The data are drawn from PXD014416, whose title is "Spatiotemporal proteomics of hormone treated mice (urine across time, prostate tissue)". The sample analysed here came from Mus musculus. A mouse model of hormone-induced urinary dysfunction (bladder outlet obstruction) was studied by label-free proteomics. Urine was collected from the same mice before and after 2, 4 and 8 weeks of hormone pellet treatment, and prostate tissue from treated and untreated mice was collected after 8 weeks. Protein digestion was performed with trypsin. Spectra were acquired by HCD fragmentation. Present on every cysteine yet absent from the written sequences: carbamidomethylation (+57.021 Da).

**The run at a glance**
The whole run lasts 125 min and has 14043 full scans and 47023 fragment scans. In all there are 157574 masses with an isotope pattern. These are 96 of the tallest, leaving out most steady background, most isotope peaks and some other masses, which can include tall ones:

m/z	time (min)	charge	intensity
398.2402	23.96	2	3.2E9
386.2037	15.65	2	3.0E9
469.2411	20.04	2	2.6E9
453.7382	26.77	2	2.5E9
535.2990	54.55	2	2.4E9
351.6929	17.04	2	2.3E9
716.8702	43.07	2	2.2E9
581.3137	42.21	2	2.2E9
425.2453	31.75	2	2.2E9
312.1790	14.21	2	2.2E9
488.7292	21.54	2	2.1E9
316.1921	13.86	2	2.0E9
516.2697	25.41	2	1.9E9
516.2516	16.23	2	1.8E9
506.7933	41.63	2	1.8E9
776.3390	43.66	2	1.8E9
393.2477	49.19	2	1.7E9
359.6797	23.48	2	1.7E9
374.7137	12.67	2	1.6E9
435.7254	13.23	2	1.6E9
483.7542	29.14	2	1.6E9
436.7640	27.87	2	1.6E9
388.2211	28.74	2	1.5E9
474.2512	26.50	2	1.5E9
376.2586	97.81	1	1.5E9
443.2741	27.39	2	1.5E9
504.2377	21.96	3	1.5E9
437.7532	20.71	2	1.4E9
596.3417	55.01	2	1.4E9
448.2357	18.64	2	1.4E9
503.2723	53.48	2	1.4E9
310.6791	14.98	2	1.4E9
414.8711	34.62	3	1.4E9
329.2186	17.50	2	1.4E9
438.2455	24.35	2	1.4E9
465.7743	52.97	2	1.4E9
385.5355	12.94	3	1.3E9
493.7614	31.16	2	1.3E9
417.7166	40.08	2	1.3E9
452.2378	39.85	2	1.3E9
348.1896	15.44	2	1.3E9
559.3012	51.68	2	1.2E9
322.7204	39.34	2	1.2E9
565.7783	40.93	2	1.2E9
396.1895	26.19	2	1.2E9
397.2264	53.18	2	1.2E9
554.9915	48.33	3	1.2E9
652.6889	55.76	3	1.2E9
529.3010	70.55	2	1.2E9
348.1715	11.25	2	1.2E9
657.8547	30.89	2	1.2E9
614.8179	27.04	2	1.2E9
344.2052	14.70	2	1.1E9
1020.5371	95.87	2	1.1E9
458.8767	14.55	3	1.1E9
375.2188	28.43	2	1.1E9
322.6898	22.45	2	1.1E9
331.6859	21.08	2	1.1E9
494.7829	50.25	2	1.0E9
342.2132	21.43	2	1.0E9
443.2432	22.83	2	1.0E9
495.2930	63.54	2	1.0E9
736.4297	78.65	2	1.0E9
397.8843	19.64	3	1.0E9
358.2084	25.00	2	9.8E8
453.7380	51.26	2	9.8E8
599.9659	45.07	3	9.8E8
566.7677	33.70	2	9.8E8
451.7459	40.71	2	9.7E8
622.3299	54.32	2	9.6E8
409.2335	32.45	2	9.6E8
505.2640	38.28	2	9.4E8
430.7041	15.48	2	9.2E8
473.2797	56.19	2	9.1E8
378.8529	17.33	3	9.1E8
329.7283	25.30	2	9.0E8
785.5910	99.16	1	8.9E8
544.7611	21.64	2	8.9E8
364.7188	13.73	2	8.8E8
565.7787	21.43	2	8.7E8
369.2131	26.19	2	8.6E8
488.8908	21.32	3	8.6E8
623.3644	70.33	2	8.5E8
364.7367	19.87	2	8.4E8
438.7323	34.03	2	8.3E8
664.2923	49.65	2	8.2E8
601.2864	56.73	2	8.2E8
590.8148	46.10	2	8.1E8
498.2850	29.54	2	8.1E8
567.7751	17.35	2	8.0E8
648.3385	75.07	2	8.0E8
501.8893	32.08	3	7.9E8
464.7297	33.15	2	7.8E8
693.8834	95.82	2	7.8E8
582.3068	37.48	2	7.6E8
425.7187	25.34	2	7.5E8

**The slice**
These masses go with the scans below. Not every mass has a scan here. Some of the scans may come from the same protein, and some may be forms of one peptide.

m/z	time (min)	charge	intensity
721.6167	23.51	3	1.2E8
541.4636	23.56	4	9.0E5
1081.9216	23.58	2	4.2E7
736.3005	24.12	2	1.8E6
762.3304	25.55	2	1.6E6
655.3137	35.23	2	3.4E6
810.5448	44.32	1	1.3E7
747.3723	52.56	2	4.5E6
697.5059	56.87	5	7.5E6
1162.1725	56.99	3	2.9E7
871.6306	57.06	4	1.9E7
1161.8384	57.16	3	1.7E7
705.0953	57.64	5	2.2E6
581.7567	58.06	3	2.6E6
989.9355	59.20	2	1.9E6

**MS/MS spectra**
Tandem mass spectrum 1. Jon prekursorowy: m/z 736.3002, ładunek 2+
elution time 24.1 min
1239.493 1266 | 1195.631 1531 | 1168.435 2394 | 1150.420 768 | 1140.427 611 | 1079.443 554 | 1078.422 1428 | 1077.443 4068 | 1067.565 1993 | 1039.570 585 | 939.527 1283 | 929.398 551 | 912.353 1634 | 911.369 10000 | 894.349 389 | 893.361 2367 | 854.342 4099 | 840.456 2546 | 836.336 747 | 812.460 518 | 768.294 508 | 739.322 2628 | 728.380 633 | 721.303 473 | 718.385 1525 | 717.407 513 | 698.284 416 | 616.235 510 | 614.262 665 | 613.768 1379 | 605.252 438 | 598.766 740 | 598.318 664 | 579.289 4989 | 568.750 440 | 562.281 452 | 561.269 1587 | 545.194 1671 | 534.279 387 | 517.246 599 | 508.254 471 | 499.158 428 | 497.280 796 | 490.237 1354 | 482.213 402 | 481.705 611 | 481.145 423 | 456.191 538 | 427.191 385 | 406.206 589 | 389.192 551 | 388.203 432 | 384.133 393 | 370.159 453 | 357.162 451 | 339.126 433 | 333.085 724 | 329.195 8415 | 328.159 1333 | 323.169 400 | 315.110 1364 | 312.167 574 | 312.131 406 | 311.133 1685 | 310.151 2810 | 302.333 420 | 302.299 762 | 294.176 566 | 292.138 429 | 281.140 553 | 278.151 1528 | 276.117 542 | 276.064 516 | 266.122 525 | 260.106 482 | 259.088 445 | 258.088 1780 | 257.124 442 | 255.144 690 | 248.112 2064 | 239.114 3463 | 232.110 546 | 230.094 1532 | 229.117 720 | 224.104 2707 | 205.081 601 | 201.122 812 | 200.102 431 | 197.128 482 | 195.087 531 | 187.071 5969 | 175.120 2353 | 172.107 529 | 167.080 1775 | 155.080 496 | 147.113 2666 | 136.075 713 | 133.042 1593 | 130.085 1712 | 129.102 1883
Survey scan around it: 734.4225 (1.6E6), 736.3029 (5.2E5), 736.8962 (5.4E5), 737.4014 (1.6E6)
Peak identities:
y2 +EG 205.081
b2 +HT 239.114
b3 +A 310.151
b5 +PT 508.254
b6 +A 579.289
b7 +C 739.322
b7²⁺ 370.159
b8 +D 854.342
b9 +G 911.369
b9²⁺ 456.191
b11 +PC 1168.435
y2-H2O 187.071
b3-H2O 292.138
b4-H2O 389.192
b5-H2O 490.237
b6-H2O 561.269
b7-H2O 721.303
b8-H2O 836.336
b9-H2O 893.361
b11-H2O 1150.420
internal-CDG 333.085
internal-PCV 357.162
imm C(cam) 133.042
Peptide call: HTAPTACDGPCVEG [confident]

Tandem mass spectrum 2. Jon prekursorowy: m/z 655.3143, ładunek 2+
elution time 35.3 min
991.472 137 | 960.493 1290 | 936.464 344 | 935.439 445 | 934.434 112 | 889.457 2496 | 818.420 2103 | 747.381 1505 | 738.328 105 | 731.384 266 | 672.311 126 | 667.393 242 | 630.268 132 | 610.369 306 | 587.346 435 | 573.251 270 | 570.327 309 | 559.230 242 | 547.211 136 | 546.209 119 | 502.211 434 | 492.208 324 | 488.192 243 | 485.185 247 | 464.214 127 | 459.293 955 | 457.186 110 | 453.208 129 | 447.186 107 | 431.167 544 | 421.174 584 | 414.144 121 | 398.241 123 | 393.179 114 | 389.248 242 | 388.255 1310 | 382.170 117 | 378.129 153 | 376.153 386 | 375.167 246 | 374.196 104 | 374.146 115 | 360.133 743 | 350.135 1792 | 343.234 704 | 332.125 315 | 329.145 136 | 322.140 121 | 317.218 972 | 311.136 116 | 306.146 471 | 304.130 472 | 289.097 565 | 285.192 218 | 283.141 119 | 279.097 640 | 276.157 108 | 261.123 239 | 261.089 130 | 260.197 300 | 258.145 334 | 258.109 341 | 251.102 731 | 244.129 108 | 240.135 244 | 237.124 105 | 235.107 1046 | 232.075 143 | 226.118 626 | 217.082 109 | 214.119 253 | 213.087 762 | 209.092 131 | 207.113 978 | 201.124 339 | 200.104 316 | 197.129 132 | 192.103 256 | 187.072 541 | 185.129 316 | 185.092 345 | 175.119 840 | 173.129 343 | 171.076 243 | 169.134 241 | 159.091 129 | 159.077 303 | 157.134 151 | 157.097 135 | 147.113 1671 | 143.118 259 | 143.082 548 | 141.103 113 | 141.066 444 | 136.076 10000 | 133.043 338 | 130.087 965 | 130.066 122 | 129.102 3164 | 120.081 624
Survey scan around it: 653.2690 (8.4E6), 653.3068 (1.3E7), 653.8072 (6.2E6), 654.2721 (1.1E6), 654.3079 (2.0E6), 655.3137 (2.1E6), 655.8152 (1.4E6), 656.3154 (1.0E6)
Peak identities:
y1 +K 147.113
y2 +I 260.197
y3 +G 317.218
y4 +A 388.255
y5 +A 459.293
y6 +Q 587.346
y7 +C 747.381
y7²⁺ 374.196
y8 +A 818.420
y9 +A 889.457
y10 +A 960.493
b2 +AD 187.072
b3 +Y 350.135
b4 +A 421.174
b5 +A 492.208
y1-H2O 129.102
y1-NH3 130.087
y6-NH3 570.327
b3-H2O 332.125
a2 159.077
a3 322.140
a4 393.179
a5 464.214
internal-AA 143.082
internal-QA 200.104
internal-YA-CO 207.113
internal-AAA 214.119
internal-AC 232.075
internal-YA 235.107
internal-DY-CO 251.102
internal-DY 279.097
internal-CQ 289.097
internal-YAA 306.146
internal-ACQ 360.133
imm C(cam) 133.043
imm Y 136.076
Peptide call: ADYAAACQAAGIK [confident]

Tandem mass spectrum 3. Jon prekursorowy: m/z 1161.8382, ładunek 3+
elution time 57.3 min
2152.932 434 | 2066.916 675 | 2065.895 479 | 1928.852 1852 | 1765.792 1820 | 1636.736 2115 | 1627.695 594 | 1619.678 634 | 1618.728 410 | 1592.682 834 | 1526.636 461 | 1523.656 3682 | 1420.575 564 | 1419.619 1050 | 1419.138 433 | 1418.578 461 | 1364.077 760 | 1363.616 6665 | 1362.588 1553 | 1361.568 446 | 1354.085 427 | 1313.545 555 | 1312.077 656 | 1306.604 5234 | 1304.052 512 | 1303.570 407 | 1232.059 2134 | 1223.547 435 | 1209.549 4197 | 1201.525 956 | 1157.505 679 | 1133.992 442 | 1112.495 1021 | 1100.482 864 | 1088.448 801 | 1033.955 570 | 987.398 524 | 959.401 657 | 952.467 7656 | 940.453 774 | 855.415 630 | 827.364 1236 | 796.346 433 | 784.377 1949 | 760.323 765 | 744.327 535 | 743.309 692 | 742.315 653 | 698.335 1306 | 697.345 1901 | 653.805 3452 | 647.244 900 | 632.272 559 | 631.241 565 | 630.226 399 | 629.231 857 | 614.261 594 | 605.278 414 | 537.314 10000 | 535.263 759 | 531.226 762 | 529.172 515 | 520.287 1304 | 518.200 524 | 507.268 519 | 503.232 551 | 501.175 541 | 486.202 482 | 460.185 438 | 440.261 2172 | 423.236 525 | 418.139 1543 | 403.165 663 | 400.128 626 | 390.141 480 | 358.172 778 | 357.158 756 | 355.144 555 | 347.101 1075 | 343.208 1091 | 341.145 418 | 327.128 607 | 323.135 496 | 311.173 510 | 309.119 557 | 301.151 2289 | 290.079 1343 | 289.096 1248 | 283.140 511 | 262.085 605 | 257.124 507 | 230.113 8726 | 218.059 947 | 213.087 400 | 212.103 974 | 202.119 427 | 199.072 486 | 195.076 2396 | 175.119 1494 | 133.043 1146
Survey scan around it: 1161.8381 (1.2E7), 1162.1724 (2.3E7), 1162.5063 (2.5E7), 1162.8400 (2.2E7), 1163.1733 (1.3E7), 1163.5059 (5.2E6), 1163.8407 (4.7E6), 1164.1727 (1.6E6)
Peak identities:
y1 +R 175.119
y3 +PA 343.208
y4 +P 440.261
y5 +P 537.314
y6 +C 697.345
y7 +S 784.377
y8 +A 855.415
y9 +P 952.467
y10 +C 1112.495
y11 +P 1209.549
y11²⁺ 605.278
y12 +P 1306.604
y12²⁺ 653.805
y13 +G 1363.616
y14 +C 1523.656
y15 +L 1636.736
y16 +E 1765.792
y17 +Y 1928.852
y18 +H 2065.895
y19 +S 2152.932
y20²⁺ +N 1133.992
y22²⁺ +PV 1232.059
y23²⁺ +C 1312.077
y24²⁺ +T 1362.588
y25²⁺ +I 1419.138
y29²⁺ 1627.695
b2 +TQ 230.113
b3 +A 301.151
b4 +G 358.172
b5 +C 518.200
b6 +E 647.244
b7 +I 760.323
b29²⁺ 1619.678
y4-NH3 423.236
y5-NH3 520.287
y15-H2O 1618.728
y22-NH3²⁺ 1223.547
y24-NH3²⁺ 1354.085
b2-H2O 212.103
b2-NH3 213.087
b3-H2O 283.140
b4-NH3 341.145
b5-NH3 501.175
b6-H2O 629.231
b7-H2O 742.315
b7-NH3 743.309
a2 202.119
internal-GC 218.059
internal-QAG 257.124
internal-TC 262.085
internal-AGC 289.096
internal-CE 290.079
internal-PVN 311.173
internal-GCE 347.101
internal-PPC 355.144
internal-CPV 357.158
internal-CEI 403.165
internal-AGCE 418.139
internal-GCEI 460.185
internal-PVNSH 535.263
imm C(cam) 133.043
y18 M+1 2066.916
Peptide call: TQAGCEITCPVNSHYELCGPPCPASCPPPAR [confident]

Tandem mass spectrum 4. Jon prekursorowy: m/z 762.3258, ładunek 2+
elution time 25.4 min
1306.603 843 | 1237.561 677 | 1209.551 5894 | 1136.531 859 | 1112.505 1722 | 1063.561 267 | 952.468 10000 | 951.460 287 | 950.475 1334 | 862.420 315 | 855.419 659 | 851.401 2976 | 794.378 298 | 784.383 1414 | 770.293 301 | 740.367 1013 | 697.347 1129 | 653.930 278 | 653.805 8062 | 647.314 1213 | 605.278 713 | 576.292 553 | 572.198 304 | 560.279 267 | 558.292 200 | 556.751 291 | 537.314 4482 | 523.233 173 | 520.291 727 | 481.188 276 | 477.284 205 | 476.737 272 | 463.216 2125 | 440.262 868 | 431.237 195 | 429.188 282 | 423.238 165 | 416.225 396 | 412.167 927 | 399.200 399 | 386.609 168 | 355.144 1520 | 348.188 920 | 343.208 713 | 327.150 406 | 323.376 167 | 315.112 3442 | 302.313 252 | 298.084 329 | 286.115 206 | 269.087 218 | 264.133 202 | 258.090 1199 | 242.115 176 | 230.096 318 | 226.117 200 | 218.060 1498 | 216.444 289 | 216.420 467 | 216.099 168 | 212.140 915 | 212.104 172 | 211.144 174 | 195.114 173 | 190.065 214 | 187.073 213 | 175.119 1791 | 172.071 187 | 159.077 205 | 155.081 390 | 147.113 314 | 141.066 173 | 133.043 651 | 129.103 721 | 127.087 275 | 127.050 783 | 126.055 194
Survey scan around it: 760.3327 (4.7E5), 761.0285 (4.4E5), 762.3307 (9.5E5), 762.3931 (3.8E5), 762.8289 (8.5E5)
Relative to scan 3, this peptide measures about 1959.86 Da lighter. Recurring here: scan 3's y7, y8, y9, y10, y11, y11²⁺, y12 and y12²⁺.
Peak identities:
y1 +R 175.119
y3 +PA 343.208
y4 +P 440.262
y5 +P 537.314
y6 +C 697.347
y7 +S 784.383
y8 +A 855.419
y9 +P 952.468
y9²⁺ 476.737
y10 +C 1112.505
y10²⁺ 556.751
y11 +P 1209.551
y11²⁺ 605.278
y12 +P 1306.603
y12²⁺ 653.805
b2 +CG 218.060
b3 +P 315.112
b4 +P 412.167
b5 +C 572.198
y4-NH3 423.238
y5-NH3 520.291
a1 133.043
a2 190.065
internal-GP-CO 127.087
internal-AS-H2O 141.066
internal-GP 155.081
internal-AS 159.077
internal-PP 195.114
internal-PC-CO 230.096
internal-PC 258.090
internal-PPC 355.144
internal-PPCPA 523.233
Peptide call: CGPPCPASCPPPAR [probable]

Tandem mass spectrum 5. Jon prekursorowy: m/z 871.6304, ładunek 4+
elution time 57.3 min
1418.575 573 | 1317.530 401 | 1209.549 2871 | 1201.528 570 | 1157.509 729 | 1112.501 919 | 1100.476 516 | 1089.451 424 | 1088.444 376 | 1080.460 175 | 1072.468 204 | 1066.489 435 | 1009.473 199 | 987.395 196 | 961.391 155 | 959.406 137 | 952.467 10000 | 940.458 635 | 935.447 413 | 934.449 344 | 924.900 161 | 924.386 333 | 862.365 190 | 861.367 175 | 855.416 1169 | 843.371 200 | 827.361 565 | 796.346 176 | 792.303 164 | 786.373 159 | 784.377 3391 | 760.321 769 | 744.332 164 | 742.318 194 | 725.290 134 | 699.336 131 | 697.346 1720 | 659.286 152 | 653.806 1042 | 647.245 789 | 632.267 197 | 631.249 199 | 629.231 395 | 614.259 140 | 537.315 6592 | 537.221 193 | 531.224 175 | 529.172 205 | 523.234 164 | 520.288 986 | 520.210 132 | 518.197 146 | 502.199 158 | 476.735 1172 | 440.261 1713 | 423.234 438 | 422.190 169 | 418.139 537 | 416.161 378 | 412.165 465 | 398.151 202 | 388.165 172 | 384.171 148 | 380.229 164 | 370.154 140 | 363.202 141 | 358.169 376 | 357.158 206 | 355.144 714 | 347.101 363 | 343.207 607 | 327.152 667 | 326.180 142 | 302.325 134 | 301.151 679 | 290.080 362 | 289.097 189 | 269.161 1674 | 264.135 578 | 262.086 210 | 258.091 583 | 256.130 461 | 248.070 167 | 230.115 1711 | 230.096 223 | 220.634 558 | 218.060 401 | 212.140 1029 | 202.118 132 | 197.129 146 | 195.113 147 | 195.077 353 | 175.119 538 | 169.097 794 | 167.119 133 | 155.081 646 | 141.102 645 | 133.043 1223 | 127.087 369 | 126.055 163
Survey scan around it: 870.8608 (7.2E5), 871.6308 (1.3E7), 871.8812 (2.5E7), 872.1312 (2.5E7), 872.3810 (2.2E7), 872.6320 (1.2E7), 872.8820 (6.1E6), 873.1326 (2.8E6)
Same neutral mass as scan 3, in a different charge state and at about the same time. Shared peaks include that scan's y5, y6, y7, y8, y9, y10, y11 and y12²⁺.
Peak identities:
y1 +R 175.119
y3 +PA 343.207
y4 +P 440.261
y4²⁺ 220.634
y5 +P 537.315
y5²⁺ 269.161
y6 +C 697.346
y7 +S 784.377
y8 +A 855.416
y9 +P 952.467
y9²⁺ 476.735
y10 +C 1112.501
y11 +P 1209.549
y12²⁺ +P 653.806
b2 +TQ 230.115
b3 +A 301.151
b4 +G 358.169
b5 +C 518.197
b6 +E 647.245
b7 +I 760.321
b8 +T 861.367
b16²⁺ 924.386
b19²⁺ +LCG 1089.451
y3-NH3 326.180
y4-NH3 423.234
y5-NH3 520.288
y9-H2O 934.449
y9-NH3 935.447
b6-H2O 629.231
b7-H2O 742.318
b8-H2O 843.371
b19-H2O²⁺ 1080.460
a2 202.118
internal-GP-CO 127.087
internal-PA-CO 141.102
internal-GP 155.081
internal-PP-CO 167.119
internal-PA 169.097
internal-PP 195.113
internal-PV 197.129
internal-GC 218.060
internal-CP-CO 230.096
internal-SC 248.070
internal-PAS 256.130
internal-CP 258.091
internal-TC 262.086
internal-AGC 289.097
internal-CE 290.080
internal-GCE 347.101
internal-PPC 355.144
internal-CPV 357.158
internal-PPPA 363.202
internal-CGPP 412.165
internal-CPAS 416.161
internal-AGCE 418.139
internal-PPCPA 523.234
imm C(cam) 133.043
b8 M+1 862.365
Peptide call: TQAGCEITCPVNSHYELCGPPCPASCPPPAR [confident]

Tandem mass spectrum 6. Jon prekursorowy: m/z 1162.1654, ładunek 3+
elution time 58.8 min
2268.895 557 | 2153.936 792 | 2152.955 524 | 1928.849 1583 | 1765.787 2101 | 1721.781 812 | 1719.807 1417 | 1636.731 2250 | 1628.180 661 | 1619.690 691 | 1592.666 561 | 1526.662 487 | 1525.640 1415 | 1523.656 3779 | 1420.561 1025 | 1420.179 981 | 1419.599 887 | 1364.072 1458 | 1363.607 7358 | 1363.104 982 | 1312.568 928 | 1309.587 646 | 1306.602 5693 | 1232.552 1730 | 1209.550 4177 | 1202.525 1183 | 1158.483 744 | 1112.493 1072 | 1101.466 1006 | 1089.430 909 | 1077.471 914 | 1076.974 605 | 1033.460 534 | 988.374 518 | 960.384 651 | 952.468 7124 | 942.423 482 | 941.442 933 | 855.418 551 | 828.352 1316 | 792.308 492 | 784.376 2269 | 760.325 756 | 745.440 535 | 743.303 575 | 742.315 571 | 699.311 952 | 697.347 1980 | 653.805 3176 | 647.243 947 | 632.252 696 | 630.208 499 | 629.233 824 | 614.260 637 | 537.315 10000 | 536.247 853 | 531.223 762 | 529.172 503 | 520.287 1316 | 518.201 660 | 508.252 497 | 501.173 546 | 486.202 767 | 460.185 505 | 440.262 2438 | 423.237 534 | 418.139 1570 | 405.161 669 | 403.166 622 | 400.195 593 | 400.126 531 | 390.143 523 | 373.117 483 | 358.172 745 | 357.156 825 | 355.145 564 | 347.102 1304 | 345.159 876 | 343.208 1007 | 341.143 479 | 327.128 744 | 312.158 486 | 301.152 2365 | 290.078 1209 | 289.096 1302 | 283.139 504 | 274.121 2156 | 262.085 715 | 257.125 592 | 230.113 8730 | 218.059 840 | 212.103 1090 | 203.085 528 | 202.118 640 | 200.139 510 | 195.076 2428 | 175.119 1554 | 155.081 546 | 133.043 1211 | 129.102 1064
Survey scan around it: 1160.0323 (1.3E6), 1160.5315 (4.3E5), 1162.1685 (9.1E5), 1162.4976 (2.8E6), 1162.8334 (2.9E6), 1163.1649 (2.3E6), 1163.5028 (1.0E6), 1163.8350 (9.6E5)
Relative to scan 3, this peptide measures about 0.98 Da heavier. Recurring here: scan 3's y12, y12²⁺, y13, y14, y15, y16, y17 and y19. Moved by the same mass, divided by the ion's charge: that scan's y22²⁺ to 1232.552, y23²⁺ to 1312.568, y24²⁺ to 1363.104, y29²⁺ to 1628.180.
Peak identities:
y1 +R 175.119
y3 +PA 343.208
y4 +P 440.262
y5 +P 537.315
y6 +C 697.347
y7 +S 784.376
y8 +A 855.418
y9 +P 952.468
y10 +C 1112.493
y11 +P 1209.550
y12 +P 1306.602
y12²⁺ 653.805
y13 +G 1363.607
y14 +C 1523.656
y15 +L 1636.731
y16 +E 1765.787
y17 +Y 1928.849
y18²⁺ +H 1033.460
y19 +S 2152.955
y19²⁺ 1076.974
y22²⁺ +PVN(+0.98) 1232.552
y23²⁺ +C 1312.568
y24²⁺ +T 1363.104
y28²⁺ 1592.666
y29²⁺ +A 1628.180
b2 +TQ 230.113
b3 +A 301.152
b4 +G 358.172
b5 +C 518.201
b6 +E 647.243
b7 +I 760.325
b13 1419.599
y4-NH3 423.237
y5-NH3 520.287
y15-NH3 1619.690
b2-H2O 212.103
b3-H2O 283.139
b4-NH3 341.143
b5-NH3 501.173
b6-H2O 629.233
b6-NH3 630.208
b7-H2O 742.315
b7-NH3 743.303
a2 202.118
internal-GP 155.081
internal-GC 218.059
internal-QAG 257.125
internal-TC 262.085
internal-LC 274.121
internal-AGC 289.096
internal-CE 290.078
internal-PVN(+0.98) 312.158
internal-GCE 347.102
internal-PPC 355.145
internal-CEI 403.166
internal-AGCE 418.139
internal-GCEI 460.185
internal-PVN(+0.98)SH 536.247
internal-PVN(+0.98)SHY 699.311
imm C(cam) 133.043
y19²⁺ M+1 1077.471
Peptide call: TQAGCEITCPVN(+0.98)SHYELCGPPCPASCPPPAR [probable]

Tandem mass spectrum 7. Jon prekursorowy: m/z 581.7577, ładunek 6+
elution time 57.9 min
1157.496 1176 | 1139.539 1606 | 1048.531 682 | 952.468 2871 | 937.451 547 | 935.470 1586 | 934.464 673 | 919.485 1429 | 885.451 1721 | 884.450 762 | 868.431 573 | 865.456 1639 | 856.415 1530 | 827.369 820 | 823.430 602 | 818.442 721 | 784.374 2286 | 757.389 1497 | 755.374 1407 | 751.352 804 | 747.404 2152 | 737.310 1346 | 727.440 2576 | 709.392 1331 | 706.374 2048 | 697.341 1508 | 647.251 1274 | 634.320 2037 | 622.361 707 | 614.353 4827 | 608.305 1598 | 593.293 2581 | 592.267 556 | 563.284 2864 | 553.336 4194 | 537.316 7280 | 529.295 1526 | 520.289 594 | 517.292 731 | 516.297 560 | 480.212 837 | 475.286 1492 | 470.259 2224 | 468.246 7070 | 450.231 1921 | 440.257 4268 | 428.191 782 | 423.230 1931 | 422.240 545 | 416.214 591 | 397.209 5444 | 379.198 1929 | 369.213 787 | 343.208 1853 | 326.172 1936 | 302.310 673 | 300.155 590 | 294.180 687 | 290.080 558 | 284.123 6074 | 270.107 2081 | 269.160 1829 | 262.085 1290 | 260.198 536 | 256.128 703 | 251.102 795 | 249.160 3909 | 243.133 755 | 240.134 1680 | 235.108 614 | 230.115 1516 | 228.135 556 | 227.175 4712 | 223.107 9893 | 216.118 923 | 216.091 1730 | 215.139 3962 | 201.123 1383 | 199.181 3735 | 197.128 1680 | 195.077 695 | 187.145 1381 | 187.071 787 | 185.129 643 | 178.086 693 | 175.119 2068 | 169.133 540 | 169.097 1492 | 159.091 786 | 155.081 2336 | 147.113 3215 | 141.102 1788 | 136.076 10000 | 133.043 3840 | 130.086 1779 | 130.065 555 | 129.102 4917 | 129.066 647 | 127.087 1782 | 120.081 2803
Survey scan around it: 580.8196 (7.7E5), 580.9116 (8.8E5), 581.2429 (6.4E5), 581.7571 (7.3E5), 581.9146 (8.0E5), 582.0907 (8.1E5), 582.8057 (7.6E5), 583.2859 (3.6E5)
Peak identities:
y1 +R 175.119
y3 +PA 343.208
y4 +P 440.257
y5 +P 537.316
y5²⁺ 269.160
y6 +C 697.341
y7 +S 784.374
y9 +PA 952.468
b2 +TQ 230.115
b6 647.251
y4-NH3 423.230
y5-NH3 520.289
y9-H2O 934.464
b3-NH3 284.123
internal-PAS 256.128
imm C(cam) 133.043
imm Y 136.076
y9-H2O M+1 935.470
Peptide call: TQAGCEITCPVNSHYELCGPPCPASCPPPAR at M+2 [probable]

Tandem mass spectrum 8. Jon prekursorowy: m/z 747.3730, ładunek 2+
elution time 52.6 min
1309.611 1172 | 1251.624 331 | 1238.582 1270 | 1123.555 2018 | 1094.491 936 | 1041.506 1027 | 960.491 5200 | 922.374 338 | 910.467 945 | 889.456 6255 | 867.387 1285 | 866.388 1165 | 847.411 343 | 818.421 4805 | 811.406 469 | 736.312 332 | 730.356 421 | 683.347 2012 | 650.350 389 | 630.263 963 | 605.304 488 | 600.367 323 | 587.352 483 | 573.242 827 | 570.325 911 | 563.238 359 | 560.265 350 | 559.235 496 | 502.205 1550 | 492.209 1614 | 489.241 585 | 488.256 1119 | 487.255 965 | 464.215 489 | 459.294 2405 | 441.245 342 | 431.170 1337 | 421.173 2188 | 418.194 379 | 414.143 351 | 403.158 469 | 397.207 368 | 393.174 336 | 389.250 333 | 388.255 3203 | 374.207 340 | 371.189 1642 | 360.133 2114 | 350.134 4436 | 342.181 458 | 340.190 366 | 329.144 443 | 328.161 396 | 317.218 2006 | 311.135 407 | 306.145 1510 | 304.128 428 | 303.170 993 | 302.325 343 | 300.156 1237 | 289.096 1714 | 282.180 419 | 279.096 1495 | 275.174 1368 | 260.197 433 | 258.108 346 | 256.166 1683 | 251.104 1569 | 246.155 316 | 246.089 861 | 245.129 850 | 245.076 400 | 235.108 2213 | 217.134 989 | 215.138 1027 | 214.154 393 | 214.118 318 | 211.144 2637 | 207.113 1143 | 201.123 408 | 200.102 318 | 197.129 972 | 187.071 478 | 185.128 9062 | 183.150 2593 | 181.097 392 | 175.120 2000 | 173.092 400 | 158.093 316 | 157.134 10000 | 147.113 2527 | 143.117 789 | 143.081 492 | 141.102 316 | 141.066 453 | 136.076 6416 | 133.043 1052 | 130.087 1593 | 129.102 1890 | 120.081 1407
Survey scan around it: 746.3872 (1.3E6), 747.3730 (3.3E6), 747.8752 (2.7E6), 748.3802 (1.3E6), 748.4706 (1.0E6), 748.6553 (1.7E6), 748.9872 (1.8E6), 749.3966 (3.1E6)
Against scan 2, the neutral mass is about 184.12 Da heavier. Shared peaks include that scan's y2, y3, y4, y5, y6, y8, y9 and y10. Moved by the same mass: that scan's b2 to 371.189 (b4 here).
Peak identities:
y1 +K 147.113
y2 +I 260.197
y3 +G 317.218
y4 +A 388.255
y5 +A 459.294
y6 +Q 587.352
y8 +AC 818.421
y9 +A 889.456
y10 +A 960.491
y11 +Y 1123.555
y12 +D 1238.582
y13 +A 1309.611
b2 +AL 185.128
b3 +A 256.166
b4 +D 371.189
y1-H2O 129.102
y1-NH3 130.087
y6-NH3 570.325
y7-NH3 730.356
a2 157.134
internal-AA 143.081
internal-AD 187.071
internal-QA 200.102
internal-YA-CO 207.113
internal-AAA 214.118
internal-YA 235.108
internal-DY-CO 251.104
internal-DY 279.096
internal-CQ 289.096
internal-LAD 300.156
internal-YAA 306.145
internal-QAAG 328.161
internal-ADY 350.134
internal-ACQ 360.133
internal-ADYA 421.173
internal-AACQ 431.170
imm C(cam) 133.043
imm Y 136.076
Peptide call: ALADYAAACQAAGIK [confident]

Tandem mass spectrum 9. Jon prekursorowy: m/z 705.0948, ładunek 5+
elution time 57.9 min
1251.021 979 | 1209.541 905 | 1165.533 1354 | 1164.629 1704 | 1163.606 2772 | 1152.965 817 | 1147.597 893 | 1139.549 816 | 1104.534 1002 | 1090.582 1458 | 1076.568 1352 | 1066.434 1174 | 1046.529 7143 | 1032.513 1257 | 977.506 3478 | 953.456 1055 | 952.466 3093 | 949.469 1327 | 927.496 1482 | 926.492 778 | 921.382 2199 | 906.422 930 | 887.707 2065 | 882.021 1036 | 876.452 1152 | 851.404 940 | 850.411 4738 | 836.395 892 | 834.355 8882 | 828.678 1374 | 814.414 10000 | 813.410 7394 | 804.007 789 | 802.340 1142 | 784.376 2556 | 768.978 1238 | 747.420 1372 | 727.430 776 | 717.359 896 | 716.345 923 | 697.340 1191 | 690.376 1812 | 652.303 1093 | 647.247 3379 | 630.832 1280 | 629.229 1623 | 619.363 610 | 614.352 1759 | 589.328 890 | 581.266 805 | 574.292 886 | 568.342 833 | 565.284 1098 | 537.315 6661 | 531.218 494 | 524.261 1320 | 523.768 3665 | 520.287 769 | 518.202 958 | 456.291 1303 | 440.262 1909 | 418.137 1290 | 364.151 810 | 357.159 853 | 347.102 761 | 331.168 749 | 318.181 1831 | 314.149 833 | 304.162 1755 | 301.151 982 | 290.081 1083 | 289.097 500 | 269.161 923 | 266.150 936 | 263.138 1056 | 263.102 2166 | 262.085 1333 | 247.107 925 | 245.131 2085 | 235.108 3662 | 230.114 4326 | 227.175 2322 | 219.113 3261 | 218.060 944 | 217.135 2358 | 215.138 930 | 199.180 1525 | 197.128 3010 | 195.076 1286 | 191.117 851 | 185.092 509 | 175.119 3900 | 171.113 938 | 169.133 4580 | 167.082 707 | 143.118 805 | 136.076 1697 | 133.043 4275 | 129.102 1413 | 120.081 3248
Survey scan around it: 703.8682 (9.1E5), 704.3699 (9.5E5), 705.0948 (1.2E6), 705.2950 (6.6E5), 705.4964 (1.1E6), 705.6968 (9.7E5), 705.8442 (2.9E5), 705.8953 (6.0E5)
Compared with scan 3, this peptide measures about 37.94 Da heavier. The peaks in common include scan 3's b6, y1, y4, y5, y6, y7, y9 and y11. Moved by the same mass, divided by the ion's charge: that scan's y20²⁺ to 1152.965, y22²⁺ to 1251.021.
Peak identities:
y1 +R 175.119
y4 +PPA 440.262
y5 +P 537.315
y5²⁺ 269.161
y6 +C 697.340
y7 +S 784.376
y9 +PA 952.466
y11 +PC 1209.541
y20²⁺ 1152.965
y20³⁺ 768.978
y22²⁺ +PV 1251.021
y22³⁺ 834.355
y23³⁺ +C 887.707
y24³⁺ +T 921.382
b2 +TQ 230.114
b3 +A 301.151
b5 +GC 518.202
b6 +E 647.247
y5-NH3 520.287
b6-H2O 629.229
internal-PPA 266.150
internal-AGC 289.097
internal-GCE 347.102
internal-CPV 357.159
internal-AGCE 418.137
imm C(cam) 133.043
imm Y 136.076
Peptide call: TQAGCEITCPVNSHYELCGPPCPASCPPPAR with a calcium ion in place of two protons (+37.947 Da) (unlocalised) [probable]

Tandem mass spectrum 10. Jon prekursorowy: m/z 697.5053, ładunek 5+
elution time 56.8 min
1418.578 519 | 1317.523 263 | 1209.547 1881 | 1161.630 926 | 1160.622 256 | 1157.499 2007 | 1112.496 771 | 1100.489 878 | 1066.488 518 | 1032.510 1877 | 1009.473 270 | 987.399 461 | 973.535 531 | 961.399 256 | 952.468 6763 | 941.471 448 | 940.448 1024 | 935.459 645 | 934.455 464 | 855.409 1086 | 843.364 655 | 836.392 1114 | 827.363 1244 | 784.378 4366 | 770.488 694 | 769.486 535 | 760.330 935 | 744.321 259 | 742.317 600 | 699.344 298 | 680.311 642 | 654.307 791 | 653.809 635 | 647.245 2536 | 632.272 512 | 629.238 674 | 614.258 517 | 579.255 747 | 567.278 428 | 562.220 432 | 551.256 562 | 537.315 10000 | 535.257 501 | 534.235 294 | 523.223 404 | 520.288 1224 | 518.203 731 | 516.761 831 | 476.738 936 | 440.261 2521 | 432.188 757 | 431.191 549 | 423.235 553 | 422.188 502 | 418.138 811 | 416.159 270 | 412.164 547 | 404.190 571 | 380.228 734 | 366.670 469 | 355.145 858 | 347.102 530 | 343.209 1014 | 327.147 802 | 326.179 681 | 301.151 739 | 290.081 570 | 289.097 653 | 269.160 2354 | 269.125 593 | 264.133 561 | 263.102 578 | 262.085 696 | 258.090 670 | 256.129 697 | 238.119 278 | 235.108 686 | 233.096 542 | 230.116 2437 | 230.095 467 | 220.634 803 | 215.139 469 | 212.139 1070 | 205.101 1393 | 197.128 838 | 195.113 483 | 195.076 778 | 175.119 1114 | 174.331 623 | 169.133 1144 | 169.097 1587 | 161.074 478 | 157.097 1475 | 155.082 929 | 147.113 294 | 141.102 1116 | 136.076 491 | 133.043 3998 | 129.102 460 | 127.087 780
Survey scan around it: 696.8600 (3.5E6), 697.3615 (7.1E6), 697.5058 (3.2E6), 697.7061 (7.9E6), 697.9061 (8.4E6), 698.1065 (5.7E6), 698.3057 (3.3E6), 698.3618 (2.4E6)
The same neutral mass as scan 5, at another charge and at about the same time. Shared peaks include that scan's y5²⁺, y7, y8, y9, y9²⁺, y10, y11 and y12²⁺.
Peak identities:
y1 +R 175.119
y3 +PA 343.209
y4 +P 440.261
y4²⁺ 220.634
y5 +P 537.315
y5²⁺ 269.160
y7 +SC 784.378
y8 +A 855.409
y9 +P 952.468
y9²⁺ 476.738
y10 +C 1112.496
y11 +P 1209.547
y12²⁺ +P 653.809
b2 +TQ 230.116
b3 +A 301.151
b5 +GC 518.203
b6 +E 647.245
b7 +I 760.330
y3-NH3 326.179
y4-NH3 423.235
y5-NH3 520.288
y6-NH3 680.311
y9-H2O 934.455
b6-H2O 629.238
b7-H2O 742.317
b8-H2O 843.364
internal-GP-CO 127.087
internal-PA-CO 141.102
internal-GP 155.082
internal-PA 169.097
internal-PV-CO 169.133
internal-PP 195.113
internal-PV 197.128
internal-IT 215.139
internal-CP-CO 230.095
internal-PAS-H2O 238.119
internal-PAS 256.129
internal-CP 258.090
internal-TC 262.085
internal-AGC 289.097
internal-CE 290.081
internal-GCE 347.102
internal-PPC 355.145
internal-CGPP 412.164
internal-CPAS 416.159
internal-AGCE 418.138
imm C(cam) 133.043
imm Y 136.076
y12²⁺ M+1 654.307
Peptide call: TQAGCEITCPVNSHYELCGPPCPASCPPPAR [confident]

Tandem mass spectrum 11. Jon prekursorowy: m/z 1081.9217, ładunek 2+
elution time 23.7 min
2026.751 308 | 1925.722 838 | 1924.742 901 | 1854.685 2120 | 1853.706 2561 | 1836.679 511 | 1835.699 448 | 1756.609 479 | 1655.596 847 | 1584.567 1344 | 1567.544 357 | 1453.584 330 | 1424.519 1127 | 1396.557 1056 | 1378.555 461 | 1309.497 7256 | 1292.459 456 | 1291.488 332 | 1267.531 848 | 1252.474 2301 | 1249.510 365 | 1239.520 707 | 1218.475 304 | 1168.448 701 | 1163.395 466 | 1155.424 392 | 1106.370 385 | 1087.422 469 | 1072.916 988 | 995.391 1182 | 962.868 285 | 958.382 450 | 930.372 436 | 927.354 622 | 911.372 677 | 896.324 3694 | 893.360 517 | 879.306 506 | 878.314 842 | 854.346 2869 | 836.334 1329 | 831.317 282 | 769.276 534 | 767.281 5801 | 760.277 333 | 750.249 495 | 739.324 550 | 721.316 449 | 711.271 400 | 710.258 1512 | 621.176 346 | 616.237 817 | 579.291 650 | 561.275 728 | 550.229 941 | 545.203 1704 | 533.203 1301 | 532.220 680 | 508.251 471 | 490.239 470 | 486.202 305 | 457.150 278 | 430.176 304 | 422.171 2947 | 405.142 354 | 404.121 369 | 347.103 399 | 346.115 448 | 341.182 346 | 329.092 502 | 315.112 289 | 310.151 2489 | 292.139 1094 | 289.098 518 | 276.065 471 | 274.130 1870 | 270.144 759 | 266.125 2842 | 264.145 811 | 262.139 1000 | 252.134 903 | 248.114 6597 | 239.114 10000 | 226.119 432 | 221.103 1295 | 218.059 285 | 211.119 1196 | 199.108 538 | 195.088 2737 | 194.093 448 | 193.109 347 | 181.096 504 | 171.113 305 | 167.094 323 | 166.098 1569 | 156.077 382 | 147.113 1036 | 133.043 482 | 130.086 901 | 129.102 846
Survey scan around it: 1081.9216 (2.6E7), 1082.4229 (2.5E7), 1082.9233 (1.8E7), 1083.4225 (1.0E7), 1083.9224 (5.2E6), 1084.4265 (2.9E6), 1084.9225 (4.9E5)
Relative to scan 1, this peptide measures about 691.24 Da heavier. Shared peaks include scan 1's b2, b3, b5, b6, b7, b8, b9 and b11. Moved by the same mass: that scan's y2 to 896.324 (y7 here).
Peak identities:
y1 +K 147.113
y2 +D 262.139
y3 +C 422.171
y4 +Q 550.229
y5 +C 710.258
y6 +G 767.281
y7 +E 896.324
y8 +V 995.391
y9 +C 1155.424
y10 +P 1252.474
y11 +G 1309.497
y12 +D 1424.519
y13 +C 1584.567
y14 +A 1655.596
y16 +PT 1853.706
y16²⁺ 927.354
y17 +A 1924.742
y17²⁺ 962.868
b2 +HT 239.114
b3 +A 310.151
b5 +PT 508.251
b6 +A 579.291
b7 +C 739.324
b8 +D 854.346
b9 +G 911.372
b11 +PC 1168.448
b12 +V 1267.531
b13 +E 1396.557
b14 +G 1453.584
y1-H2O 129.102
y1-NH3 130.086
y3-NH3 405.142
y4-H2O 532.220
y4-NH3 533.203
y6-NH3 750.249
y7-H2O 878.314
y7-NH3 879.306
y11-H2O 1291.488
y11-NH3 1292.459
y13-NH3 1567.544
y16-H2O 1835.699
y16-NH3 1836.679
b2-H2O 221.103
b3-H2O 292.139
b5-H2O 490.239
b6-H2O 561.275
b7-H2O 721.316
b8-H2O 836.334
b9-H2O 893.360
b12-H2O 1249.510
b13-H2O 1378.555
a2 211.119
a12 1239.520
precursor-H2O²⁺ 1072.916
internal-PT-CO 171.113
internal-PT-H2O 181.096
internal-PT 199.108
internal-GC 218.059
internal-TAP-H2O 252.134
internal-TAP 270.144
internal-CD 276.065
internal-CQ 289.098
internal-GPC 315.112
internal-APTA 341.182
internal-GCQ 346.115
internal-ACD 347.103
internal-QCD 404.121
internal-PTAC 430.176
internal-PCVE 486.202
internal-PTACD 545.203
imm C(cam) 133.043
Peptide call: HTAPTACDGPCVEGCQCDK [confident]

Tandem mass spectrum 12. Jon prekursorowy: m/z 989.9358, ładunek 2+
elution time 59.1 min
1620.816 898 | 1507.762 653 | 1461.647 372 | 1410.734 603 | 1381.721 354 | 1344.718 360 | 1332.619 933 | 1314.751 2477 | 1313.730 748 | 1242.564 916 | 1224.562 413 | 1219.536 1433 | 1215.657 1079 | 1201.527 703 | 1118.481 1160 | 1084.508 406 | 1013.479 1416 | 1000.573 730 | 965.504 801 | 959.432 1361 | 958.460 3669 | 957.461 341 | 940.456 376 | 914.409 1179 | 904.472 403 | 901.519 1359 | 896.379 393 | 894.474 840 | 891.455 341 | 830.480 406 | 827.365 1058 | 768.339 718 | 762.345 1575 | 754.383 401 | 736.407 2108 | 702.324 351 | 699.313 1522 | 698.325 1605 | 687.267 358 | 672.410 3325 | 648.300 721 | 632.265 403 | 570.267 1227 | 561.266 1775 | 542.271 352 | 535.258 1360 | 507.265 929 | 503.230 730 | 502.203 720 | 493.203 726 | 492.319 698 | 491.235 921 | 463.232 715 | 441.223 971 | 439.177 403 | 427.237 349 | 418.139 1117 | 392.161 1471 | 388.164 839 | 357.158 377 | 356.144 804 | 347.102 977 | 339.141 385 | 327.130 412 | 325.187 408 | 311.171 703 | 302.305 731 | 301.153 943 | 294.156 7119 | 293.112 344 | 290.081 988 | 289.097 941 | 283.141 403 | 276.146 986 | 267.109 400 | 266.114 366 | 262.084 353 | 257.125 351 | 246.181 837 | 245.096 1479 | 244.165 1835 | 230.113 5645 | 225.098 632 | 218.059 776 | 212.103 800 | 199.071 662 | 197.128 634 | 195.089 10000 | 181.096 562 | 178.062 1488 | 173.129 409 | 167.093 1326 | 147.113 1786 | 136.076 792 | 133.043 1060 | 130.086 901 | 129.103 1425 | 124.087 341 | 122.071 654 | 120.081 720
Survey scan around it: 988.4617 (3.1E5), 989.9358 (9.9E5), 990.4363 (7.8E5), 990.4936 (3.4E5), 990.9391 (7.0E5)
Against scan 3, the neutral mass is about 1504.64 Da lighter. Recurring here: scan 3's b2 and b3. Shifted by that mass: scan 3's y18 to 561.266 (y4 here), y19 to 648.300 (y5 here).
Peak identities:
y4 561.266
y5 +S 648.300
y6 +N 762.345
y8 +PV 958.460
y10 +TC 1219.536
y11 +I 1332.619
y12 +E 1461.647
b2 +TQ 230.113
b3 +A 301.153
b10 1118.481
y8-H2O 940.456
y10-H2O 1201.527
b2-H2O 212.103
b3-H2O 283.141
imm C(cam) 133.043
imm Y 136.076
Peptide call: TQAGCEITCPVNSHYEL [confident]

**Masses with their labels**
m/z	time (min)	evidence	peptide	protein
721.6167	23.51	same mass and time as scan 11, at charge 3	HTAPTACDGPCVEGCQCDK	Fcgbpl1
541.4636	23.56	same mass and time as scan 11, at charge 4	HTAPTACDGPCVEGCQCDK	Fcgbpl1
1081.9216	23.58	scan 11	HTAPTACDGPCVEGCQCDK	Fcgbpl1
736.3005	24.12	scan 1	HTAPTACDGPCVEG	Fcgbpl1
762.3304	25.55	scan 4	CGPPCPASCPPPAR	Fcgbpl1
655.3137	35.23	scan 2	ADYAAACQAAGIK	Fcgbpl1
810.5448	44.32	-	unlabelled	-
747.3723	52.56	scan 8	ALADYAAACQAAGIK	Fcgbpl1
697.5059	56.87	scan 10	TQAGCEITCPVNSHYELCGPPCPASCPPPAR	Fcgbpl1
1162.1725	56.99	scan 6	TQAGCEITCPVN(+0.98)SHYELCGPPCPASCPPPAR	Fcgbpl1
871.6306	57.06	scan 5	TQAGCEITCPVNSHYELCGPPCPASCPPPAR	Fcgbpl1
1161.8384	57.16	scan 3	TQAGCEITCPVNSHYELCGPPCPASCPPPAR	Fcgbpl1
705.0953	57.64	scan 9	TQAGCEITCPVNSHYELCGPPCPASCPPPAR with a calcium ion in place of two protons (+37.947 Da); the site is not settled	Fcgbpl1
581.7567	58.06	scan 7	TQAGCEITCPVNSHYELCGPPCPASCPPPAR at M+2	Fcgbpl1
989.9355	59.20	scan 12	TQAGCEITCPVNSHYEL	Fcgbpl1

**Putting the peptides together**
- Scans 1, 2, 3, 4, 5, 6, 7, 8, 9, 10, 11 and 12: 7 peptides of Mucin-2 (Fcgbpl1, E9PVG8). These scans cover residues 1501-1515 and 1521-1570 of its 2581 residues.